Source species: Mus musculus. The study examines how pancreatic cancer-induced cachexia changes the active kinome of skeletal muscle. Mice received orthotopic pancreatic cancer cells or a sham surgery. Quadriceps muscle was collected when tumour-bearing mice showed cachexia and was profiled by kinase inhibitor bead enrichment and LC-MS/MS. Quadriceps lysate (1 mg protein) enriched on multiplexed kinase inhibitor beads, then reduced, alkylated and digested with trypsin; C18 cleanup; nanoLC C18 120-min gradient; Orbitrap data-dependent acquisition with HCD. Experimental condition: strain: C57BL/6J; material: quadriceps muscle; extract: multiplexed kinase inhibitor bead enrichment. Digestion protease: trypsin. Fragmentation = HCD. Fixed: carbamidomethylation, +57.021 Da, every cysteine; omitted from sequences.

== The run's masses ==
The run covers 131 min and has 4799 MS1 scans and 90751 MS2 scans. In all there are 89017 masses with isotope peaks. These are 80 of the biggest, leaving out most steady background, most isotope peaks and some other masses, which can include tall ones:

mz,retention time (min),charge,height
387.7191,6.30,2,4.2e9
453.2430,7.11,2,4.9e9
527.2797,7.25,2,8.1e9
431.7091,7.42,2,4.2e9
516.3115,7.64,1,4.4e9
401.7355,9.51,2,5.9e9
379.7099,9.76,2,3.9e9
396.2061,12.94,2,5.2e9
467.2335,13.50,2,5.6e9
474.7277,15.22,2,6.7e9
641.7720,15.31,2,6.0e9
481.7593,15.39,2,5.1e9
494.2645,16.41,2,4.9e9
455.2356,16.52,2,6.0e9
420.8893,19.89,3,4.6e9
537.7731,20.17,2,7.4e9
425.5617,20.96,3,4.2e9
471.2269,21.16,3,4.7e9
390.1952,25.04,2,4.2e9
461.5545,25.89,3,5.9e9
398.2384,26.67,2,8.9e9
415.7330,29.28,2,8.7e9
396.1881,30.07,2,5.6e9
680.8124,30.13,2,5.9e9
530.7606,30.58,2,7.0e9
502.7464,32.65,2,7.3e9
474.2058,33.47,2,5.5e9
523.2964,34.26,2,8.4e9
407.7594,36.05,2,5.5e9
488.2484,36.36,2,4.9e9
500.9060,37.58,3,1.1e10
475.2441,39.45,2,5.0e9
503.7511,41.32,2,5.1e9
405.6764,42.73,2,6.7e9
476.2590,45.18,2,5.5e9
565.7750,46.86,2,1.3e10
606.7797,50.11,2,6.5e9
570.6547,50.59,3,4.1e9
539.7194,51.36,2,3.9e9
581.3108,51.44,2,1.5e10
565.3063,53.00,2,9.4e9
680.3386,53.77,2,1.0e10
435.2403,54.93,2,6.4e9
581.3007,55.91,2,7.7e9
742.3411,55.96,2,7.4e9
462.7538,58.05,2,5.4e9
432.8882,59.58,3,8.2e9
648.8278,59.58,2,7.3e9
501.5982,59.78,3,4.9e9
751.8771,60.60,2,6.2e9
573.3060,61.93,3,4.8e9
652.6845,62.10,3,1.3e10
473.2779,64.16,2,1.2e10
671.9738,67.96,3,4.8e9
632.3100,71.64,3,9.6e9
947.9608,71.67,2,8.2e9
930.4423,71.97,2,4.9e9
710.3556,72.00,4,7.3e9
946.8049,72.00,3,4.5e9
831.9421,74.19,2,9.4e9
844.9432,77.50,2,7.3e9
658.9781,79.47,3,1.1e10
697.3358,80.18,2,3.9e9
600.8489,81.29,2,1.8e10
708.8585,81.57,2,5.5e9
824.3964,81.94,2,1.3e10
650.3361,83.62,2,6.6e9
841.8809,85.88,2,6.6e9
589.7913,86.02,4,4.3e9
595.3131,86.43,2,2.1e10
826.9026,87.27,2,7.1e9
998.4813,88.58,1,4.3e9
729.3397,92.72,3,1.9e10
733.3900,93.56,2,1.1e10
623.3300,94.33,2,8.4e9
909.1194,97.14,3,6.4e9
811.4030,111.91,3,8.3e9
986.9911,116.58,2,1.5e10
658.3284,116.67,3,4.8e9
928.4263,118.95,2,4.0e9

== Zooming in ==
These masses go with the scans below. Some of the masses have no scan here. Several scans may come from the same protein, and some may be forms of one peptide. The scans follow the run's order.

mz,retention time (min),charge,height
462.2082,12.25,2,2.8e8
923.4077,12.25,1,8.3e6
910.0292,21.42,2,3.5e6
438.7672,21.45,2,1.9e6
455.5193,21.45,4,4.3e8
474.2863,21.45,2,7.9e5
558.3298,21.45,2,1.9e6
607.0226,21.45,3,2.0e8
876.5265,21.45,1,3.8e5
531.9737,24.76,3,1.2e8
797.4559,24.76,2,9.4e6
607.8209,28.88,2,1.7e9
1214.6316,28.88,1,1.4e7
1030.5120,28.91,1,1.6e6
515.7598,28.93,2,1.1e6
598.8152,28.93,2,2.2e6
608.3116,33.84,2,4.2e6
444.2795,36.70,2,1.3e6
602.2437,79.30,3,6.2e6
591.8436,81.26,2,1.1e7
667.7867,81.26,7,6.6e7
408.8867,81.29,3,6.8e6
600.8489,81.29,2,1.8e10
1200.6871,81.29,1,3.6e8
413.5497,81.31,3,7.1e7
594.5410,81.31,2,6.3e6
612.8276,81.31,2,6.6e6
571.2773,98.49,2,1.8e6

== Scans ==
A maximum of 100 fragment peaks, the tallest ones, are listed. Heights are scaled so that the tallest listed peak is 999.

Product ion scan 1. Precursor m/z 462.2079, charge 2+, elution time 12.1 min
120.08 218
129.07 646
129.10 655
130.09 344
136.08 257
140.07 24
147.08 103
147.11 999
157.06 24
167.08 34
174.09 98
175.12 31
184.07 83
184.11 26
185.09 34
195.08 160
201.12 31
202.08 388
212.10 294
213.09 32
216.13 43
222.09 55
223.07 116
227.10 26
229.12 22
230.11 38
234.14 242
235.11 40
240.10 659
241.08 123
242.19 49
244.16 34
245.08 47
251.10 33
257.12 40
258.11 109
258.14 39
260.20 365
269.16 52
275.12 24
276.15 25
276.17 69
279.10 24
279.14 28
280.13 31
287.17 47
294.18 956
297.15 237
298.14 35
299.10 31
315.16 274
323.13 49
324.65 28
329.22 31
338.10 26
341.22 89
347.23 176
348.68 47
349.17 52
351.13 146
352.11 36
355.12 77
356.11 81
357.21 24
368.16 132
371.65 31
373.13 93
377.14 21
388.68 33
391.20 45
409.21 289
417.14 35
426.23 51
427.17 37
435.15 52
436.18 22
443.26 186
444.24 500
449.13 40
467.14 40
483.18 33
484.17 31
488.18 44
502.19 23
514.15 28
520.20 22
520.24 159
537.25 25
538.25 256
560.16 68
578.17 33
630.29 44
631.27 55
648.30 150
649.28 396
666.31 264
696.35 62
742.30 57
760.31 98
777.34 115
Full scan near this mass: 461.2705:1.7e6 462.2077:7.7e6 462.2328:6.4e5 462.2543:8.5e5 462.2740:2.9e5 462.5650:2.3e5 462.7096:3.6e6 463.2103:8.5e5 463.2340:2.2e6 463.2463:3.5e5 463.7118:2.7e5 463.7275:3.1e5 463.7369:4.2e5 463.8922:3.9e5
Matched peaks: 147.11 is y1, 294.18 is y2, 409.21 is y3, 538.25 is y4, 666.31 is y5, 258.11 is b2, 129.10 is y1-H2O, 130.09 is y1-NH3, 276.17 is y2-H2O, 391.20 is y3-H2O, 520.24 is y4-H2O, 648.30 is y5-H2O, 649.28 is y5-NH3, 324.65 is y5-H2O 2+, 777.34 is y6-NH3, 388.68 is y6-H2O 2+, 240.10 is b2-H2O, 241.08 is b2-NH3, 368.16 is b3-H2O, 230.11 is a2, 245.08 is int ED, 257.12 is int QQ, 355.12 is int QED-H2O, 373.13 is int QED, 520.20 is int QEDF, 120.08 is imm F
Potential peptides: {"EQQEDFK": 0.99}
From: Myosin light chain 1/3, skeletal muscle isoform (Myl1, P05977)

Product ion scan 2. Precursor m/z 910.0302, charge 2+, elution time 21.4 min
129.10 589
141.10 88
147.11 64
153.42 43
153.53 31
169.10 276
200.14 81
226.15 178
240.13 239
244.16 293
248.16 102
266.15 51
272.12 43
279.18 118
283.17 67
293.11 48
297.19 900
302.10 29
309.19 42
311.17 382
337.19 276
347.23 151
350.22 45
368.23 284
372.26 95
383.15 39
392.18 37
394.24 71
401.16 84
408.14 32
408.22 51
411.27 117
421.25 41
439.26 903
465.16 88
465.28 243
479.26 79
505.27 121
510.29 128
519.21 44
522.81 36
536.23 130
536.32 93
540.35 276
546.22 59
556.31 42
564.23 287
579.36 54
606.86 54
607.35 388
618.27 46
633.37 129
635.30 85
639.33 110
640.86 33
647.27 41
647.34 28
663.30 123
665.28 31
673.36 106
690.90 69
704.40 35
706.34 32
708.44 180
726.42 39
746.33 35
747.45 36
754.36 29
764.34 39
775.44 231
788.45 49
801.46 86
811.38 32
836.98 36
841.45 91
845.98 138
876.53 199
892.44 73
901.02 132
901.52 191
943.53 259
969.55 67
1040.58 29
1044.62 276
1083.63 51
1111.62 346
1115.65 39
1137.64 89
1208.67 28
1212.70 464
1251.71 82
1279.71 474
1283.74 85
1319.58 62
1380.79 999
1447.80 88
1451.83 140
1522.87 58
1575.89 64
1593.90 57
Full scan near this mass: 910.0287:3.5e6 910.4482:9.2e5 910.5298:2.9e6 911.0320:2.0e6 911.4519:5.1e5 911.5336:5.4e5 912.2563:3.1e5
Matched peaks: 147.11 is y1, 244.16 is y2, 372.26 is y3, 540.35 is y5, 708.44 is y7, 876.53 is y9, 1044.62 is y11, 522.81 is y11 2+, 1115.65 is y12, 1212.70 is y13, 606.86 is y13 2+, 1283.74 is y14, 1380.79 is y15, 690.90 is y15 2+, 1451.83 is y16, 726.42 is y16 2+, 1522.87 is y17, 1593.90 is y18, 845.98 is y19 2+, 226.15 is b2, 297.19 is b3, 368.23 is b4, 439.26 is b5, 536.32 is b6, 607.35 is b7, 704.40 is b8, 775.44 is b9, 943.53 is b11, 1040.58 is b12, 1111.62 is b13, 556.31 is b13 2+, 1208.67 is b14, 1279.71 is b15, 1447.80 is b17, 1575.89 is b18, 788.45 is b18 2+, 836.98 is b19 2+, 129.10 is y1-H2O, 279.18 is b3-H2O, 350.22 is b4-H2O, 421.25 is b5-H2O, 411.27 is a5, 579.36 is a7, 747.45 is a9, 1083.63 is a13, 1251.71 is a15, 901.02 is parent-H2O 2+, 901.52 is parent-NH3 2+, 141.10 is int PA-CO, 169.10 is int PA, 200.14 is int AK, 240.13 is int PAA, 266.15 is int PAP, 311.17 is int PAAA, 337.19 is int APAP, 394.24 is int PAKP, 408.22 is int PAAAP, 465.28 is int PAPAK, 479.26 is int PAAAPA, 505.27 is int PAPAPA
Potential peptides: {"KPAAAPAPAPAPAPAPAKPK": 0.99}
From: Myosin light chain 1/3, skeletal muscle isoform (Myl1, P05977)

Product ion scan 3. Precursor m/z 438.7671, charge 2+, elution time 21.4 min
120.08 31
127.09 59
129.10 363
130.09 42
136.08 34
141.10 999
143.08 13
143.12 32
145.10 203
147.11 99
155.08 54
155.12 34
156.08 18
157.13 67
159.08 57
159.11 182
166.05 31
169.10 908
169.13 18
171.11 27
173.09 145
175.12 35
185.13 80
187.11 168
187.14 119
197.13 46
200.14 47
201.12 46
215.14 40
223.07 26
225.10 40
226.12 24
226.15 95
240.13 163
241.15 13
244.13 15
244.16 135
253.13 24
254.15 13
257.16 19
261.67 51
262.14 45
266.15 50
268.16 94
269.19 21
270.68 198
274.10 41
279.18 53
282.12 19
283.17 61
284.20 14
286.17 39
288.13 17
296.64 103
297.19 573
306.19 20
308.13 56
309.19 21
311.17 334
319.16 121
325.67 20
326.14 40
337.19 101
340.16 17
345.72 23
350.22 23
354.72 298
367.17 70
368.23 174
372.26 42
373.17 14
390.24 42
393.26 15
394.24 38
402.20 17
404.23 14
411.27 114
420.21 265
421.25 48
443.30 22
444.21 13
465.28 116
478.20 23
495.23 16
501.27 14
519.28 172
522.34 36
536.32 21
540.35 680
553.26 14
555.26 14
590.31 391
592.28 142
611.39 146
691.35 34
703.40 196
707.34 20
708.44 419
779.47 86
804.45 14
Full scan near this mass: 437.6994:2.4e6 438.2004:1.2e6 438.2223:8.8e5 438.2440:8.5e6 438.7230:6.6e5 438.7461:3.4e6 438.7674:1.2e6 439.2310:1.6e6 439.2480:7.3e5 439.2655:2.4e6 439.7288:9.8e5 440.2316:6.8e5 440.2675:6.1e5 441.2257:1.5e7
Compared with scan 2, this peptide measures about 942.53 Da lighter. The two peak together, so the shorter may have broken off the longer in the ion source. The peaks in common include that scan's y1, y2, y3, y5 and y7. Shifted by that mass: that scan's b13 to 169.10 (b2 here), b14 to 266.15 (b3 here), b15 to 337.19 (b4 here).
Matched peaks: 147.11 is y1, 244.16 is y2, 372.26 is y3, 443.30 is y4, 540.35 is y5, 270.68 is y5 2+, 611.39 is y6, 306.19 is y6 2+, 708.44 is y7, 354.72 is y7 2+, 779.47 is y8, 390.24 is y8 2+, 169.10 is b2, 266.15 is b3, 337.19 is b4, 129.10 is y1-H2O, 130.09 is y1-NH3, 226.15 is y2-H2O, 141.10 is a2, 309.19 is a4, 200.14 is int AK, 240.13 is int APA, 297.19 is int PAK, 368.23 is int APAK, 394.24 is int PAKP, 465.28 is int PAPAK
Potential peptides: {"PAPAPAKPK": 0.99}
From: Myosin light chain 1/3, skeletal muscle isoform (Myl1, P05977)

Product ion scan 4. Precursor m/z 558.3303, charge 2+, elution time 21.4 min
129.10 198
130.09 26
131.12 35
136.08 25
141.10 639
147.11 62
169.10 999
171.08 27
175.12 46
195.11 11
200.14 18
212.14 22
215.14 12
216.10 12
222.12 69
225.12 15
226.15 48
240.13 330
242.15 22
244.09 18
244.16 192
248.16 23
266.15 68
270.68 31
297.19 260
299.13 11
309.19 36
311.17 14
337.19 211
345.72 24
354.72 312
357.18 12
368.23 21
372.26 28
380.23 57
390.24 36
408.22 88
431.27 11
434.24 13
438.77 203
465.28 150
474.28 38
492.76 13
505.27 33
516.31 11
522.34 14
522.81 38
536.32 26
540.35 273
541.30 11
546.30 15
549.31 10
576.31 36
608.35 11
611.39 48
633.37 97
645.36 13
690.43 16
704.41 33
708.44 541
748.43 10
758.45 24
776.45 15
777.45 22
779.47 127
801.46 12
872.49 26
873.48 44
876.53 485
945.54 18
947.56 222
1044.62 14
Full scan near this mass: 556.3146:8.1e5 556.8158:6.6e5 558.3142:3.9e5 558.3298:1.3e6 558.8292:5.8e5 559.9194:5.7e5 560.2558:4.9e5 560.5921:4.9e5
Against scan 3, the neutral mass is about 239.13 Da heavier. The two peak together, so the shorter may have broken off the longer in the ion source. Shared peaks include that scan's y2, y3, y5, y6, y7, y7 2+, y8 and y8 2+. Shifted by that mass: that scan's b2 to 408.22 (b5 here), b3 to 505.27 (b6 here), b4 to 576.31 (b7 here).
Matched peaks: 147.11 is y1, 244.16 is y2, 372.26 is y3, 540.35 is y5, 611.39 is y6, 708.44 is y7, 354.72 is y7 2+, 779.47 is y8, 390.24 is y8 2+, 876.53 is y9, 438.77 is y9 2+, 947.56 is y10, 474.28 is y10 2+, 1044.62 is y11, 522.81 is y11 2+, 169.10 is b2, 240.13 is b3, 337.19 is b4, 408.22 is b5, 505.27 is b6, 576.31 is b7, 872.49 is b10, 129.10 is y1-H2O, 130.09 is y1-NH3, 226.15 is y2-H2O, 222.12 is b3-H2O, 141.10 is a2, 212.14 is a3, 309.19 is a4, 380.23 is a5, 200.14 is int AK, 266.15 is int PAP, 297.19 is int PAK, 368.23 is int APAK, 434.24 is int PAPAP, 465.28 is int PAPAK
Potential peptides: {"APAPAPAPAKPK": 0.99}
From: Myosin light chain 1/3, skeletal muscle isoform (Myl1, P05977)

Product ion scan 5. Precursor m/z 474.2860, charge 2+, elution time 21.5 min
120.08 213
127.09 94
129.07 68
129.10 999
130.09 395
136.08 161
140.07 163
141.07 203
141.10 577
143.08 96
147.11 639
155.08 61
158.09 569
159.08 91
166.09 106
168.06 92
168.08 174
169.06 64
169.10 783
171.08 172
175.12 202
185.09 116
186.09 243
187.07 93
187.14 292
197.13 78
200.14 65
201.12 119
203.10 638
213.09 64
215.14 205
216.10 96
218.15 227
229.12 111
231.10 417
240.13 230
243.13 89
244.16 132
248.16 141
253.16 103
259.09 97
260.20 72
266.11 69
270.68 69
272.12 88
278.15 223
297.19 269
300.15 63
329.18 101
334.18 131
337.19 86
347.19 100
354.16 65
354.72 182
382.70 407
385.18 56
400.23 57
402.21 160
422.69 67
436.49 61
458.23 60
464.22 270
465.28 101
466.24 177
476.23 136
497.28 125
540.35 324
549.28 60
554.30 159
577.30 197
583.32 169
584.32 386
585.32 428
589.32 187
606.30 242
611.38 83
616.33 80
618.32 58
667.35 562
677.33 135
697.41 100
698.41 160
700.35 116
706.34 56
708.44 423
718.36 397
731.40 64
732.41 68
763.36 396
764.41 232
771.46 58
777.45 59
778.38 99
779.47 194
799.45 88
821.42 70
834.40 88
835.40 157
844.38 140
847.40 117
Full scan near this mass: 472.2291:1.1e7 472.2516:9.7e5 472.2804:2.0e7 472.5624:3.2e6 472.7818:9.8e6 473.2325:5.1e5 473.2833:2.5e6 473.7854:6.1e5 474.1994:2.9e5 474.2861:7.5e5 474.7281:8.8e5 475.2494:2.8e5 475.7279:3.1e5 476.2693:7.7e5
Against scan 3, the neutral mass is about 71.04 Da heavier. The two peak together, so the shorter may have broken off the longer in the ion source. Recurring here: that scan's y1, y2, y5, y5 2+, y6, y7, y7 2+ and y8. Moved by the same mass: scan 3's b2 to 240.13 (b3 here), b3 to 337.19 (b4 here).
Matched peaks: 147.11 is y1, 244.16 is y2, 540.35 is y5, 270.68 is y5 2+, 611.38 is y6, 708.44 is y7, 354.72 is y7 2+, 779.47 is y8, 169.10 is b2, 240.13 is b3, 337.19 is b4, 129.10 is y1-H2O, 130.09 is y1-NH3, 141.10 is a2, 465.28 is parent-H2O 2+, 297.19 is int PAK
Potential peptides: {"APAPAPAKPK": 0.99}
From: Myosin light chain 1/3, skeletal muscle isoform (Myl1, P05977)

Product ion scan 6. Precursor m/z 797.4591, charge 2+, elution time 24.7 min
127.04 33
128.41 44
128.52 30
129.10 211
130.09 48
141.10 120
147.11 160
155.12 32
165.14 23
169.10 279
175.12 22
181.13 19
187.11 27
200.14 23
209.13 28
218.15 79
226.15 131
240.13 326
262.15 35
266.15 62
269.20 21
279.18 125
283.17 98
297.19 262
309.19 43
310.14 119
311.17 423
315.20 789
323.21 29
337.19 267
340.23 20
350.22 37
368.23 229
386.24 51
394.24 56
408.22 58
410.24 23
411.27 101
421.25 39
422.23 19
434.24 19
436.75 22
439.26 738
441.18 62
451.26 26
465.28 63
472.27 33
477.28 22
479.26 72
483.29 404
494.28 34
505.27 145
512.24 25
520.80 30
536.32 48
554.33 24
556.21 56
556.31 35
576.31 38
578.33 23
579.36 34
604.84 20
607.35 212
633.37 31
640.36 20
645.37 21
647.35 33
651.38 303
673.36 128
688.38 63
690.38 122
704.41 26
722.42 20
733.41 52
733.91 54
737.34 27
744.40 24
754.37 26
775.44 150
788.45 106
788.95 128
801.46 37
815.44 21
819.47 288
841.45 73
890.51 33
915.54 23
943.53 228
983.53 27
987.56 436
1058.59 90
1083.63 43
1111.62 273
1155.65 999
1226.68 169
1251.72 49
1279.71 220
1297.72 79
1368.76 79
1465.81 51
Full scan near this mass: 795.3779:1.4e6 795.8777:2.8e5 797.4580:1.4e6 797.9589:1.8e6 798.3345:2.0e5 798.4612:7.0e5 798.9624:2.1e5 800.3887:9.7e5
Compared with scan 2, this peptide measures about 225.14 Da lighter. Recurring here: scan 2's b7, b8, b9, b11, b13, b13 2+, b15 and y1. Moved by the same mass, divided by the ion's charge: scan 2's y5 to 315.20 (y3 here), y7 to 483.29 (y5 here), y9 to 651.38 (y7 here), y11 to 819.47 (y9 here), y11 2+ to 410.24 (y9 2+ here).
Matched peaks: 147.11 is y1, 218.15 is y2, 315.20 is y3, 386.24 is y4, 483.29 is y5, 554.33 is y6, 651.38 is y7, 722.42 is y8, 819.47 is y9, 410.24 is y9 2+, 890.51 is y10, 987.56 is y11, 494.28 is y11 2+, 1058.59 is y12, 1155.65 is y13, 578.33 is y13 2+, 1226.68 is y14, 1297.72 is y15, 1368.76 is y16, 1465.81 is y17, 733.41 is y17 2+, 226.15 is b2, 297.19 is b3, 368.23 is b4, 439.26 is b5, 536.32 is b6, 607.35 is b7, 704.41 is b8, 775.44 is b9, 436.75 is b10 2+, 943.53 is b11, 472.27 is b11 2+, 520.80 is b12 2+, 1111.62 is b13, 556.31 is b13 2+, 604.84 is b14 2+, 1279.71 is b15, 640.36 is b15 2+, 129.10 is y1-H2O, 130.09 is y1-NH3, 200.14 is y2-H2O, 209.13 is b2-NH3, 279.18 is b3-H2O, 350.22 is b4-H2O, 421.25 is b5-H2O, 422.23 is b5-NH3, 269.20 is a3, 340.23 is a4, 411.27 is a5, 579.36 is a7, 915.54 is a11, 1083.63 is a13, 1251.72 is a15, 788.45 is parent-H2O 2+, 788.95 is parent-NH3 2+, 141.10 is int PA-CO, 169.10 is int PA, 240.13 is int PAA, 266.15 is int PAP, 311.17 is int PAAA, 337.19 is int APAP, 408.22 is int PAAAP, 434.24 is int PAPAP, 479.26 is int PAAAPA, 505.27 is int PAPAPA, 733.91 is y17 2+ M+1
Potential peptides: {"KPAAAPAPAPAPAPAPAK": 0.99}
From: Myosin light chain 1/3, skeletal muscle isoform (Myl1, P05977)

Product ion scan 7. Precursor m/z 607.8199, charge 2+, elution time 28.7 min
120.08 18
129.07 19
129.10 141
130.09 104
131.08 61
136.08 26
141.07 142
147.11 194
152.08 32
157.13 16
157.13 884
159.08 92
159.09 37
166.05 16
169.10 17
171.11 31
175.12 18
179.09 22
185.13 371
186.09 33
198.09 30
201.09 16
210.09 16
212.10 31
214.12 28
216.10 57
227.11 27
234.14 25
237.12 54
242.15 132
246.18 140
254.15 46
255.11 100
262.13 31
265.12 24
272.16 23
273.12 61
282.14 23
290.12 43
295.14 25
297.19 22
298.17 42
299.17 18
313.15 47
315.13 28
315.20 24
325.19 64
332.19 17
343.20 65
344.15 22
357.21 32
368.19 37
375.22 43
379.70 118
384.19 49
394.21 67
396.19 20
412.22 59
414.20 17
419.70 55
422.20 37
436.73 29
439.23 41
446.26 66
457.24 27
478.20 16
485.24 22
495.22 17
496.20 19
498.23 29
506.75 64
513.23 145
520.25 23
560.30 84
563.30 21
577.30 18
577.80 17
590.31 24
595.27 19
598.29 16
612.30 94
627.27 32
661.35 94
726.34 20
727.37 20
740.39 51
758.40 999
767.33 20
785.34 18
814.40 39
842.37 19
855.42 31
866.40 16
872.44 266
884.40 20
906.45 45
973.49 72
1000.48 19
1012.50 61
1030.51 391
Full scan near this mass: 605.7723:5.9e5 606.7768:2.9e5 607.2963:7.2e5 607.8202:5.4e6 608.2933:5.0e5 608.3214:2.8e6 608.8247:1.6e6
Matched peaks: 147.11 is y1, 246.18 is y2, 375.22 is y3, 446.26 is y4, 560.30 is y5, 661.35 is y6, 758.40 is y7, 379.70 is y7 2+, 872.44 is y8, 436.73 is y8 2+, 973.49 is y9, 1030.51 is y10, 185.13 is b2, 242.15 is b3, 343.20 is b4, 457.24 is b5, 129.10 is y1-H2O, 130.09 is y1-NH3, 357.21 is y3-H2O, 740.39 is y7-H2O, 855.42 is y8-NH3, 1012.50 is y10-H2O, 506.75 is y10-H2O 2+, 563.30 is y11-H2O 2+, 325.19 is b4-H2O, 439.23 is b5-H2O, 157.13 is a2, 315.20 is a4, 131.08 is int GT-CO, 141.07 is int GT-H2O, 159.08 is int GT, 171.11 is int LG, 186.09 is int NA, 198.09 is int TN-H2O, 201.09 is int AE, 212.10 is int NP, 216.10 is int TN, 254.15 is int LGT-H2O, 255.11 is int GTN-H2O, 272.16 is int LGT, 273.12 is int GTN, 295.14 is int TNP-H2O, 313.15 is int TNP, 315.13 is int NAE, 384.19 is int PTNA, 414.20 is int TNPT, 513.23 is int PTNAE, 612.30 is int PTNAEV
Potential peptides: {"ALGTNPTNAEVK": 0.99}
From: Myosin light chain 1/3, skeletal muscle isoform (Myl1, P05977)

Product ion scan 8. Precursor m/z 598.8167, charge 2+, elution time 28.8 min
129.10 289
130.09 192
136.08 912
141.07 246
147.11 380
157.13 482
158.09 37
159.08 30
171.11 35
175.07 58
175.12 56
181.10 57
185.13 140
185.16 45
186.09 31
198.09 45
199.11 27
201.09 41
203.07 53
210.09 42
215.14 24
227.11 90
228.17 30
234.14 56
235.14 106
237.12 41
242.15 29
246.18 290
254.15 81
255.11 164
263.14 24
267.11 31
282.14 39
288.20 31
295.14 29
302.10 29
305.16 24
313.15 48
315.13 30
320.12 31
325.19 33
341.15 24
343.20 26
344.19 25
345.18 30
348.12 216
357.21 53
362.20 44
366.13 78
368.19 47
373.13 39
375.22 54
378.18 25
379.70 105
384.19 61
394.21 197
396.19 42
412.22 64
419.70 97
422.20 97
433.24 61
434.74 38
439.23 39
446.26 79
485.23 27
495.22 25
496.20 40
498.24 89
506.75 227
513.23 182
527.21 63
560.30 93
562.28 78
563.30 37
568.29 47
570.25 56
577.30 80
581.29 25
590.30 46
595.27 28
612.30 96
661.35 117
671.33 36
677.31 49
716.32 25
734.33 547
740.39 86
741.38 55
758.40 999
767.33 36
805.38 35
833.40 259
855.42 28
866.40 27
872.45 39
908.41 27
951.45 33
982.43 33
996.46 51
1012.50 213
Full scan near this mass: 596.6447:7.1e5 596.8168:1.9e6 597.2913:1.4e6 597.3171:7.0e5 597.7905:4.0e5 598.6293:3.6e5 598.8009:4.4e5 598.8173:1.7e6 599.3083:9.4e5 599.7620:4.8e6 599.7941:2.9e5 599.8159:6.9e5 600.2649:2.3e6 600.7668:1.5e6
Relative to scan 7, this peptide measures about 18.01 Da lighter. The peaks in common include scan 7's y2, y3, y4, y5, y6, y7, y7 2+ and y8. Moved by the same mass: that scan's b4 to 325.19, b5 to 439.23, y10 to 1012.50.
Matched peaks: 147.11 is y1, 246.18 is y2, 375.22 is y3, 446.26 is y4, 560.30 is y5, 661.35 is y6, 758.40 is y7, 379.70 is y7 2+, 872.45 is y8, 1012.50 is y10, 506.75 is y10 2+, 563.30 is y11 2+, 185.13 is b2, 242.15 is b3, 325.19 is b4, 439.23 is b5, 951.45 is b10, 129.10 is y1-H2O, 130.09 is y1-NH3, 228.17 is y2-H2O, 357.21 is y3-H2O, 740.39 is y7-H2O, 855.42 is y8-NH3, 498.24 is y10-NH3 2+, 422.20 is b5-NH3, 805.38 is b9-NH3, 157.13 is a2, 590.30 is parent-NH3 2+, 141.07 is int GT(-h2o), 158.09 is int NA-CO, 171.11 is int LG, 181.10 is int PT-H2O, 186.09 is int NA, 198.09 is int T(-h2o)N, 199.11 is int PT, 201.09 is int AE, 254.15 is int LGT(-h2o), 255.11 is int GT(-h2o)N, 295.14 is int T(-h2o)NP, 313.15 is int NPT, 315.13 is int NAE, 368.19 is int LGT(-h2o)N, 384.19 is int PTNA, 513.23 is int PTNAE, 612.30 is int PTNAEV
Potential peptides: {"ALGT(-h2o)NPTNAEVK": 0.90}
From: Myosin light chain 1/3, skeletal muscle isoform (Myl1, P05977)

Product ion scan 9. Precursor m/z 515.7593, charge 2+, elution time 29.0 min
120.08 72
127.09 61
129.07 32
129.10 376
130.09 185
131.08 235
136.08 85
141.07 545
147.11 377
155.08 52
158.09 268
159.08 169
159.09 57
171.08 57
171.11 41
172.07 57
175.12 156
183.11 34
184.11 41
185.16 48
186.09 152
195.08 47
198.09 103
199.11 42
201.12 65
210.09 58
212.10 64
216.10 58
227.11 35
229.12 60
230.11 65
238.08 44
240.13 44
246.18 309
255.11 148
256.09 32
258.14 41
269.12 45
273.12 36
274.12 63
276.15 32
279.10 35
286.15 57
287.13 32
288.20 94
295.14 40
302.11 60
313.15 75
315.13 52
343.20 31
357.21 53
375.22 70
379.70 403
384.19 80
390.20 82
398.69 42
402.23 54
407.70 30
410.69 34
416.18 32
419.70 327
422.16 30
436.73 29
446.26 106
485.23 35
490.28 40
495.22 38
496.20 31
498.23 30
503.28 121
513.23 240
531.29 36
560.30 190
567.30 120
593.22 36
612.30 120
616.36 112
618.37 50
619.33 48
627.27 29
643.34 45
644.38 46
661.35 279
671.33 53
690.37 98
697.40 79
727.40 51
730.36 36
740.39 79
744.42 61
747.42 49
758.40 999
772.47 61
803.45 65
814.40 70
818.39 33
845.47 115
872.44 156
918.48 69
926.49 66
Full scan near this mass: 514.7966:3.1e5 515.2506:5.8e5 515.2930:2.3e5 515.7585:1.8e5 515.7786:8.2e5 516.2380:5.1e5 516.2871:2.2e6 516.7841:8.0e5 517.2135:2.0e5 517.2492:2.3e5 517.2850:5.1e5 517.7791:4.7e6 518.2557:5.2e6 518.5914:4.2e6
Against scan 7, this peptide measures about 184.12 Da lighter. Recurring here: scan 7's y3, y4, y5, y6, y7, y7 2+, y8 and y8 2+. Moved by the same mass: scan 7's b4 to 159.08 (b2 here), b5 to 273.12 (b3 here).
Matched peaks: 147.11 is y1, 246.18 is y2, 375.22 is y3, 446.26 is y4, 560.30 is y5, 661.35 is y6, 758.40 is y7, 379.70 is y7 2+, 872.44 is y8, 436.73 is y8 2+, 159.08 is b2, 273.12 is b3, 129.10 is y1-H2O, 130.09 is y1-NH3, 357.21 is y3-H2O, 643.34 is y6-H2O, 740.39 is y7-H2O, 141.07 is b2-H2O, 255.11 is b3-H2O, 256.09 is b3-NH3, 131.08 is a2, 158.09 is int NA-CO, 171.11 is int PT-CO, 184.11 is int NP-CO, 186.09 is int NA, 198.09 is int TN-H2O, 199.11 is int PT, 201.12 is int EV-CO, 212.10 is int NP, 216.10 is int TN, 229.12 is int EV, 269.12 is int TNA-H2O, 287.13 is int TNA, 295.14 is int TNP-H2O, 313.15 is int TNP, 315.13 is int NAE, 384.19 is int PTNA, 416.18 is int TNAE, 513.23 is int PTNAE, 612.30 is int PTNAEV
Potential peptides: {"GTNPTNAEVK": 0.99}
From: Myosin light chain 1/3, skeletal muscle isoform (Myl1, P05977)

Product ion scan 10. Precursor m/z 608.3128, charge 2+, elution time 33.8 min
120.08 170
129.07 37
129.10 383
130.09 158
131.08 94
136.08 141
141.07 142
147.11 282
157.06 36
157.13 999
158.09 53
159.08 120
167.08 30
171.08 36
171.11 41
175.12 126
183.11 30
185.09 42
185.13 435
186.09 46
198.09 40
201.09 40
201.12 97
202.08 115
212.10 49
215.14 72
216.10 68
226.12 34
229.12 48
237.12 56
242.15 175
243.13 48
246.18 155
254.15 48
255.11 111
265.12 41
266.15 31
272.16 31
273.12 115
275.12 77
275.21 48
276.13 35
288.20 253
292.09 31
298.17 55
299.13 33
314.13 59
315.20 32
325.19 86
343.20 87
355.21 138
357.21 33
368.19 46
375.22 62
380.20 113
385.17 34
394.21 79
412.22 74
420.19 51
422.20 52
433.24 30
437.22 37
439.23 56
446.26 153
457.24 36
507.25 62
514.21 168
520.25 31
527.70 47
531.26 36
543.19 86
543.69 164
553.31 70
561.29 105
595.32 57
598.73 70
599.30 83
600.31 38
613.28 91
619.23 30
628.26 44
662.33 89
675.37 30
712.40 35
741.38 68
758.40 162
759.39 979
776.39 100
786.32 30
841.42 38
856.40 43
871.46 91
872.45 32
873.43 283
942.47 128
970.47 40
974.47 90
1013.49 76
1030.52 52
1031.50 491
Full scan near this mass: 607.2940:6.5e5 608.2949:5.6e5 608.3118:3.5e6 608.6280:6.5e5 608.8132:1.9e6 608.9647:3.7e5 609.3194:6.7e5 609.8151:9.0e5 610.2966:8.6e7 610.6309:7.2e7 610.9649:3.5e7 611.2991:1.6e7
Relative to scan 7, the neutral mass is about 0.99 Da heavier. The peaks in common include scan 7's b2, b3, b4, b5, y1, y2, y3 and y4. Shifted by that mass, divided by the ion's charge: scan 7's y5 to 561.29, y6 to 662.33, y7 to 759.39, y7 2+ to 380.20, y8 to 873.43.
Matched peaks: 147.11 is y1, 246.18 is y2, 375.22 is y3, 446.26 is y4, 561.29 is y5, 662.33 is y6, 759.39 is y7, 380.20 is y7 2+, 873.43 is y8, 437.22 is y8 2+, 974.47 is y9, 1031.50 is y10, 185.13 is b2, 242.15 is b3, 343.20 is b4, 457.24 is b5, 129.10 is y1-H2O, 130.09 is y1-NH3, 357.21 is y3-H2O, 741.38 is y7-H2O, 856.40 is y8-NH3, 1013.49 is y10-H2O, 507.25 is y10-H2O 2+, 325.19 is b4-H2O, 439.23 is b5-H2O, 157.13 is a2, 315.20 is a4, 599.30 is parent-H2O 2+, 131.08 is int GT-CO, 141.07 is int GT-H2O, 159.08 is int GT, 171.11 is int LG, 198.09 is int TN-H2O, 201.09 is int AE, 201.12 is int EV-CO, 212.10 is int NP, 216.10 is int TN, 229.12 is int EV, 254.15 is int LGT-H2O, 255.11 is int GTN-H2O, 272.16 is int LGT, 273.12 is int GTN, 314.13 is int PTN(deam), 385.17 is int PTN(deam)A, 514.21 is int PTN(deam)AE, 613.28 is int PTN(deam)AEV
Potential peptides: {"ALGTNPTN(deam)AEVK": 0.99}
From: Myosin light chain 1/3, skeletal muscle isoform (Myl1, P05977)

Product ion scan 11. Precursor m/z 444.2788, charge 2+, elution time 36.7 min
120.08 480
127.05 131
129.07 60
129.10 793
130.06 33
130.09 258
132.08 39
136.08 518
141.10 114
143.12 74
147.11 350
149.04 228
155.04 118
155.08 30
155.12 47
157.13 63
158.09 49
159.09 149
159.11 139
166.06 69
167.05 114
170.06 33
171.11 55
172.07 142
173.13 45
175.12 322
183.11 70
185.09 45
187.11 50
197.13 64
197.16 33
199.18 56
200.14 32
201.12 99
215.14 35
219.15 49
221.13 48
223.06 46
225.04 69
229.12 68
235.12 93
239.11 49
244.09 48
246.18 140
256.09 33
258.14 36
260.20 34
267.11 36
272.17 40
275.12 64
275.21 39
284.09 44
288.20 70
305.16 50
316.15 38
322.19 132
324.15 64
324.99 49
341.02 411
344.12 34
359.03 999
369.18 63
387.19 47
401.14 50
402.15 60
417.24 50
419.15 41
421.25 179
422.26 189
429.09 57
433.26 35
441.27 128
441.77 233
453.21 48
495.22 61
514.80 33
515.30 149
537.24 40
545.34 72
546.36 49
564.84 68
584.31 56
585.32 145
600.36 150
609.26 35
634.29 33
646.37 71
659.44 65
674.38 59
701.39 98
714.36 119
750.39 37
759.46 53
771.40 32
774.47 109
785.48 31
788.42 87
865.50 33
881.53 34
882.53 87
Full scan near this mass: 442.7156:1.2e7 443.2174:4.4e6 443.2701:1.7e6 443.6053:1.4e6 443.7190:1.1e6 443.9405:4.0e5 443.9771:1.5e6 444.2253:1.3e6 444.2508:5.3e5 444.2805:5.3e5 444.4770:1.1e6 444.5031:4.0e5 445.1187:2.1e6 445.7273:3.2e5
Matched peaks: no assignments
Potential peptides: no confident match

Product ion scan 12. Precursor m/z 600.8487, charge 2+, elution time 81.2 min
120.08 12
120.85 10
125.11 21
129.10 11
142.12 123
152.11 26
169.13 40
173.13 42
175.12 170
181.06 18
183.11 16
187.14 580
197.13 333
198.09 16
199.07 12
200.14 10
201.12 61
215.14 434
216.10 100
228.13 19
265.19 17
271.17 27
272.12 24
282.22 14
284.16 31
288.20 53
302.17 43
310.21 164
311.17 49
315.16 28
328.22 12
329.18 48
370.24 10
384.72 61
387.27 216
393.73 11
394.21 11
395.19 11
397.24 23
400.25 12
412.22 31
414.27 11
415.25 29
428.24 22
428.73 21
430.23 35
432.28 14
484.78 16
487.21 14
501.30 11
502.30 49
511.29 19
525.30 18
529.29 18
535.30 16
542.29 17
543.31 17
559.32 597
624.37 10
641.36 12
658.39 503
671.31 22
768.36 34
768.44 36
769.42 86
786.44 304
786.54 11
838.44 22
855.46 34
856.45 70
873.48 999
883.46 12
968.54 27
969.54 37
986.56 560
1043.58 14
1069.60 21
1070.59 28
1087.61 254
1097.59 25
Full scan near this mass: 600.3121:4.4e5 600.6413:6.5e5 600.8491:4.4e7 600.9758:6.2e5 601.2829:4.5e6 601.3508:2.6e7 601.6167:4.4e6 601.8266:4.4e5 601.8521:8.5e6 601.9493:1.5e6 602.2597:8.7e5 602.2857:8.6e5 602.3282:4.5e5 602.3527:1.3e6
Matched peaks: 175.12 is y1, 288.20 is y2, 387.27 is y3, 502.30 is y4, 559.32 is y5, 658.39 is y6, 786.44 is y7, 393.73 is y7 2+, 873.48 is y8, 986.56 is y9, 1087.61 is y10, 215.14 is b2, 328.22 is b3, 415.25 is b4, 543.31 is b5, 271.17 is y2-NH3, 370.24 is y3-NH3, 542.29 is y5-NH3, 641.36 is y6-NH3, 769.42 is y7-NH3, 384.72 is y7-H2O 2+, 855.46 is y8-H2O, 856.45 is y8-NH3, 428.73 is y8-NH3 2+, 968.54 is y9-H2O, 969.54 is y9-NH3, 484.78 is y9-H2O 2+, 1069.60 is y10-H2O, 1070.59 is y10-NH3, 535.30 is y10-H2O 2+, 197.13 is b2-H2O, 310.21 is b3-H2O, 397.24 is b4-H2O, 525.30 is b5-H2O, 624.37 is b6-H2O, 187.14 is a2, 173.13 is int LS-CO, 183.11 is int LS-H2O, 198.09 is int SQ-H2O, 200.14 is int QV-CO, 201.12 is int LS, 216.10 is int SQ, 228.13 is int QV, 272.12 is int VGD, 284.16 is int TLS-H2O, 302.17 is int TLS, 311.17 is int LSQ-H2O, 315.16 is int SQV, 329.18 is int LSQ, 430.23 is int TLSQ
Potential peptides: {"ITLSQVGDVLR": 0.99}
From: Myosin light chain 1/3, skeletal muscle isoform (Myl1, P05977)

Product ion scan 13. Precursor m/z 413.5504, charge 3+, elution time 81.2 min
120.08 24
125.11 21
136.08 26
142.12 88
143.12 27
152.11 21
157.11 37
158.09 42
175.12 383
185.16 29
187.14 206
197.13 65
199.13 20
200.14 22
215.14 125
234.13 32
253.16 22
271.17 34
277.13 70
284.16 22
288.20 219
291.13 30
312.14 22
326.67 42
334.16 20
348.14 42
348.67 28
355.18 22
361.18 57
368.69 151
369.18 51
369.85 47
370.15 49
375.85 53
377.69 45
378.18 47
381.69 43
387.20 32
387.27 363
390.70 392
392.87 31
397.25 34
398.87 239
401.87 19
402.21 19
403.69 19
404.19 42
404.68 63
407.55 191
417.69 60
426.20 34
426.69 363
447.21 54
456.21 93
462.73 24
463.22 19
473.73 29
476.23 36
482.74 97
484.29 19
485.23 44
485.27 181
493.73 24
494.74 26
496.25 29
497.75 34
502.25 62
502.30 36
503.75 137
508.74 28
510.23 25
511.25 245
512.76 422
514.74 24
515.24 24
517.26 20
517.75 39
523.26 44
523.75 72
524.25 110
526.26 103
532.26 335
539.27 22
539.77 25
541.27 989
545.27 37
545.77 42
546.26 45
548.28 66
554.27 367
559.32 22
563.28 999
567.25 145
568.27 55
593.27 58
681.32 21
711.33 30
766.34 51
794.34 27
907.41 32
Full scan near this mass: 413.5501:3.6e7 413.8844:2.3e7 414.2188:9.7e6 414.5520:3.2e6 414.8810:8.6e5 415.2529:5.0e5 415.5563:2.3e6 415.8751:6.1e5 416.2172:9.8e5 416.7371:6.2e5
Matched peaks: no assignments
Potential peptides: unidentified

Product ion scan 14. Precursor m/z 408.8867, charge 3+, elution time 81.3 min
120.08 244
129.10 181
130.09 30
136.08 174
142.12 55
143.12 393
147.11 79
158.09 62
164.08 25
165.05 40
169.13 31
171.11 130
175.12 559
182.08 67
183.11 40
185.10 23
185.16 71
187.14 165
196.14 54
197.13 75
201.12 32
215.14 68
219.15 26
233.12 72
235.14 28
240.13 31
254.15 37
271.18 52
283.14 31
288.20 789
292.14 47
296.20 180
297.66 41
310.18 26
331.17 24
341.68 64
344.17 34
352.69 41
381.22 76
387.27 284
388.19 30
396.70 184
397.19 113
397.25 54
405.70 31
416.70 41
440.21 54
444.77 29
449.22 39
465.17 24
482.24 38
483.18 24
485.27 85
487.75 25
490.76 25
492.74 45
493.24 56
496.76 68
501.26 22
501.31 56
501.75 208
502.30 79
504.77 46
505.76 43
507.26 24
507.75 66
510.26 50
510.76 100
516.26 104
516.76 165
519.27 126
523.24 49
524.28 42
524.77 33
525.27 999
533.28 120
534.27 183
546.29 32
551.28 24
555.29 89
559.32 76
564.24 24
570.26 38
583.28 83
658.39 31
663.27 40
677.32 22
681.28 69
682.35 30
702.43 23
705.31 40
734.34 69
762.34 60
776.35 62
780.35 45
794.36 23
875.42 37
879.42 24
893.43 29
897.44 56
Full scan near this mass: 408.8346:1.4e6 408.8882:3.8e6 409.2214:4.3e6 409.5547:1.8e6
Relative to scan 12, the neutral mass is about 23.96 Da heavier. The peaks in common include scan 12's b2, y1, y2 and y3. Shifted by that mass, divided by the ion's charge: that scan's y5 to 583.28, y6 to 682.35, y7 2+ to 405.70, y8 to 897.44.
Matched peaks: 175.12 is y1, 288.20 is y2, 387.27 is y3, 583.28 is y5, 292.14 is y5 2+, 682.35 is y6, 341.68 is y6 2+, 405.70 is y7 2+, 897.44 is y8, 449.22 is y8 2+, 505.76 is y9 2+, 215.14 is b2, 158.09 is y1-NH3, 271.18 is y2-NH3, 283.14 is y5-H2O 2+, 396.70 is y7-H2O 2+, 397.19 is y7-NH3 2+, 879.42 is y8-H2O, 440.21 is y8-H2O 2+, 496.76 is y9-H2O 2+, 197.13 is b2-H2O, 187.14 is a2
Potential peptides: {"ITLSQVGDVLR with an aluminium ion in place of three protons (+23.958 Da) (unlocalised)": 0.90}
From: Myosin light chain 1/3, skeletal muscle isoform (Myl1, P05977)

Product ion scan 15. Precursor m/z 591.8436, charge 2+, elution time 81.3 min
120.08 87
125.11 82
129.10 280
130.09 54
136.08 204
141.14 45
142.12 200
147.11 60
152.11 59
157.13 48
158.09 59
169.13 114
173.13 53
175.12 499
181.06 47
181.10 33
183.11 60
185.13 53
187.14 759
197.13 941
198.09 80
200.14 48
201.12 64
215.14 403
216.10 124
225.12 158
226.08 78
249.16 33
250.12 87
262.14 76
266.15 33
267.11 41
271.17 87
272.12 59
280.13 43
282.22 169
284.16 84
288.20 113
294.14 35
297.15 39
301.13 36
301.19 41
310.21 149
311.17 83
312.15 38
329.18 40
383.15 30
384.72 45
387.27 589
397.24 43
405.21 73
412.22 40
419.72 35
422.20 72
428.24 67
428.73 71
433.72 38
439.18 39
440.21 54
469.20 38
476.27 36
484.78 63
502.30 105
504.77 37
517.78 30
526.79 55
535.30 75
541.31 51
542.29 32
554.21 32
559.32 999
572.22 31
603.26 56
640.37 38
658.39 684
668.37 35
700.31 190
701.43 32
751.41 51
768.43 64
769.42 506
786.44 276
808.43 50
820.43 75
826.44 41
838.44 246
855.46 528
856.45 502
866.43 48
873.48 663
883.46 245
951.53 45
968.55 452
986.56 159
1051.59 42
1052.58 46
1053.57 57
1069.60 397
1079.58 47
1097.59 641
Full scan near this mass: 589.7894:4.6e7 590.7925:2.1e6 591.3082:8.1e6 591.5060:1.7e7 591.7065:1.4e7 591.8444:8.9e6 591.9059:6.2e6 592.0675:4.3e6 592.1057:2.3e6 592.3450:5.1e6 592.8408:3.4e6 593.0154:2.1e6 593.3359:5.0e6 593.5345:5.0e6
Compared with scan 12, this peptide measures about 18.01 Da lighter. Shared peaks include scan 12's b2, y1, y2, y3, y4, y5, y6 and y7. Moved by the same mass: scan 12's b4 to 397.24, y8 to 855.46, y9 to 968.55, y10 to 1069.60.
Matched peaks: 175.12 is y1, 288.20 is y2, 387.27 is y3, 502.30 is y4, 559.32 is y5, 658.39 is y6, 786.44 is y7, 855.46 is y8, 428.24 is y8 2+, 968.55 is y9, 484.78 is y9 2+, 1069.60 is y10, 535.30 is y10 2+, 215.14 is b2, 397.24 is b4, 158.09 is y1-NH3, 271.17 is y2-NH3, 541.31 is y5-H2O, 542.29 is y5-NH3, 640.37 is y6-H2O, 768.43 is y7-H2O, 769.42 is y7-NH3, 384.72 is y7-H2O 2+, 838.44 is y8-NH3, 419.72 is y8-NH3 2+, 951.53 is y9-NH3, 476.27 is y9-NH3 2+, 1051.59 is y10-H2O, 1052.58 is y10-NH3, 526.79 is y10-NH3 2+, 197.13 is b2-H2O, 310.21 is b3-H2O, 187.14 is a2, 183.11 is int LS(-h2o), 198.09 is int S(-h2o)Q, 266.15 is int TLS(-h2o)-H2O, 272.12 is int VGD, 284.16 is int TLS(-h2o), 297.15 is int S(-h2o)QV, 311.17 is int LS(-h2o)Q, 412.22 is int TLS(-h2o)Q
Potential peptides: {"ITLS(-h2o)QVGDVLR": 0.90}
From: Myosin light chain 1/3, skeletal muscle isoform (Myl1, P05977)

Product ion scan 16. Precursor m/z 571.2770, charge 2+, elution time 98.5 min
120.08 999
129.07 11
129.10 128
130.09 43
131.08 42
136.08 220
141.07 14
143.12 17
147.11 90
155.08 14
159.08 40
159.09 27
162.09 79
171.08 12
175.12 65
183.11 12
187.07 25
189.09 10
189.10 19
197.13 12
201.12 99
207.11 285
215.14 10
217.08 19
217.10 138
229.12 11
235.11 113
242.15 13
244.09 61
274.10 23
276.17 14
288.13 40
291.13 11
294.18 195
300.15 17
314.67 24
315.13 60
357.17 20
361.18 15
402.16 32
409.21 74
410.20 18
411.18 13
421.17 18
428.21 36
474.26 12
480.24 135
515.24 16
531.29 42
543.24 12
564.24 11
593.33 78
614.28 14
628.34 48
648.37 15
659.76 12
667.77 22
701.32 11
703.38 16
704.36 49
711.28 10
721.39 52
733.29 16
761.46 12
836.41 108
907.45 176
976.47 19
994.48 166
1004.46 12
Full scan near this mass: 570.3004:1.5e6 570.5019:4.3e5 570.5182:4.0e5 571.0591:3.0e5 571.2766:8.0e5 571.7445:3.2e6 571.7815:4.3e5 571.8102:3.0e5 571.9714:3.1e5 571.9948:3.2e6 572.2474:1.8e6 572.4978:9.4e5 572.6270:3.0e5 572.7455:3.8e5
Matched peaks: 147.11 is y1, 294.18 is y2, 409.21 is y3, 480.24 is y4, 593.33 is y5, 721.39 is y6, 836.41 is y7, 907.45 is y8, 994.48 is y9, 235.11 is b2, 421.17 is b4, 129.10 is y1-H2O, 130.09 is y1-NH3, 276.17 is y2-H2O, 703.38 is y6-H2O, 704.36 is y6-NH3, 976.47 is y9-H2O, 217.10 is b2-H2O, 288.13 is b3-H2O, 207.11 is a2, 131.08 is int SA-CO, 141.07 is int SA-H2O, 159.08 is int SA, 187.07 is int AD, 242.15 is int QI, 244.09 is int DQ, 274.10 is int SAD, 300.15 is int IAD, 315.13 is int ADQ, 357.17 is int DQI, 402.16 is int SADQ, 428.21 is int ADQI, 120.08 is imm F
Potential peptides: {"FSADQIADFK": 0.99}
From: a variant or close relative of Myosin light chain 1/3, skeletal muscle isoform (Myl1, P05977)

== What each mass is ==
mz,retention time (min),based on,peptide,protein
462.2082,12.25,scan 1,EQQEDFK,Myl1
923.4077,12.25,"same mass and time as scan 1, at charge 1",EQQEDFK,Myl1
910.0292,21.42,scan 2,KPAAAPAPAPAPAPAPAKPK,Myl1
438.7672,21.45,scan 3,PAPAPAKPK,Myl1
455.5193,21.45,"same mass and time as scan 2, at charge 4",KPAAAPAPAPAPAPAPAKPK,Myl1
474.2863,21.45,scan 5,APAPAPAKPK,Myl1
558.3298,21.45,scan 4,APAPAPAPAKPK,Myl1
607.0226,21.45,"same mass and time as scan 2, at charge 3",KPAAAPAPAPAPAPAPAKPK,Myl1
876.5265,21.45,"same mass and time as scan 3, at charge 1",PAPAPAKPK,Myl1
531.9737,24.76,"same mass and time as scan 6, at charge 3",KPAAAPAPAPAPAPAPAK,Myl1
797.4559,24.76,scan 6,KPAAAPAPAPAPAPAPAK,Myl1
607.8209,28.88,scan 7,ALGTNPTNAEVK,Myl1
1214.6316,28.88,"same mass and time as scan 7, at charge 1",ALGTNPTNAEVK,Myl1
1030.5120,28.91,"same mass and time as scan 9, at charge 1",GTNPTNAEVK,Myl1
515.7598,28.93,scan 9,GTNPTNAEVK,Myl1
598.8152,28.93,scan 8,ALGT(-h2o)NPTNAEVK,Myl1
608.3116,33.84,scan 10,ALGTNPTN(deam)AEVK,Myl1
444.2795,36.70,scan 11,no label,-
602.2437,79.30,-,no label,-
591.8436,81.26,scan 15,ITLS(-h2o)QVGDVLR,Myl1
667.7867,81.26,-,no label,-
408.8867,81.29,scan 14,"ITLSQVGDVLR plus an aluminium ion in place of three protons (+23.958 Da), site not determined",Myl1
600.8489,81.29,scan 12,ITLSQVGDVLR,Myl1
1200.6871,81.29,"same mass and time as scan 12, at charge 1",ITLSQVGDVLR,Myl1
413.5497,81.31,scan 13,no label,-
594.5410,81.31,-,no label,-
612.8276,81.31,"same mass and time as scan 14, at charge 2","ITLSQVGDVLR and an aluminium ion in place of three protons (+23.958 Da), position not fixed by the fragments",Myl1
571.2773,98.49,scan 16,FSADQIADFK,a variant or close relative of Myl1

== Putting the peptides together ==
- Scans 1, 2, 3, 4, 5, 6, 7, 8, 9, 10, 12, 14, 15 and 16: 10 peptides of Myosin light chain 1/3, skeletal muscle isoform (Myl1, P05977) or of its close relatives.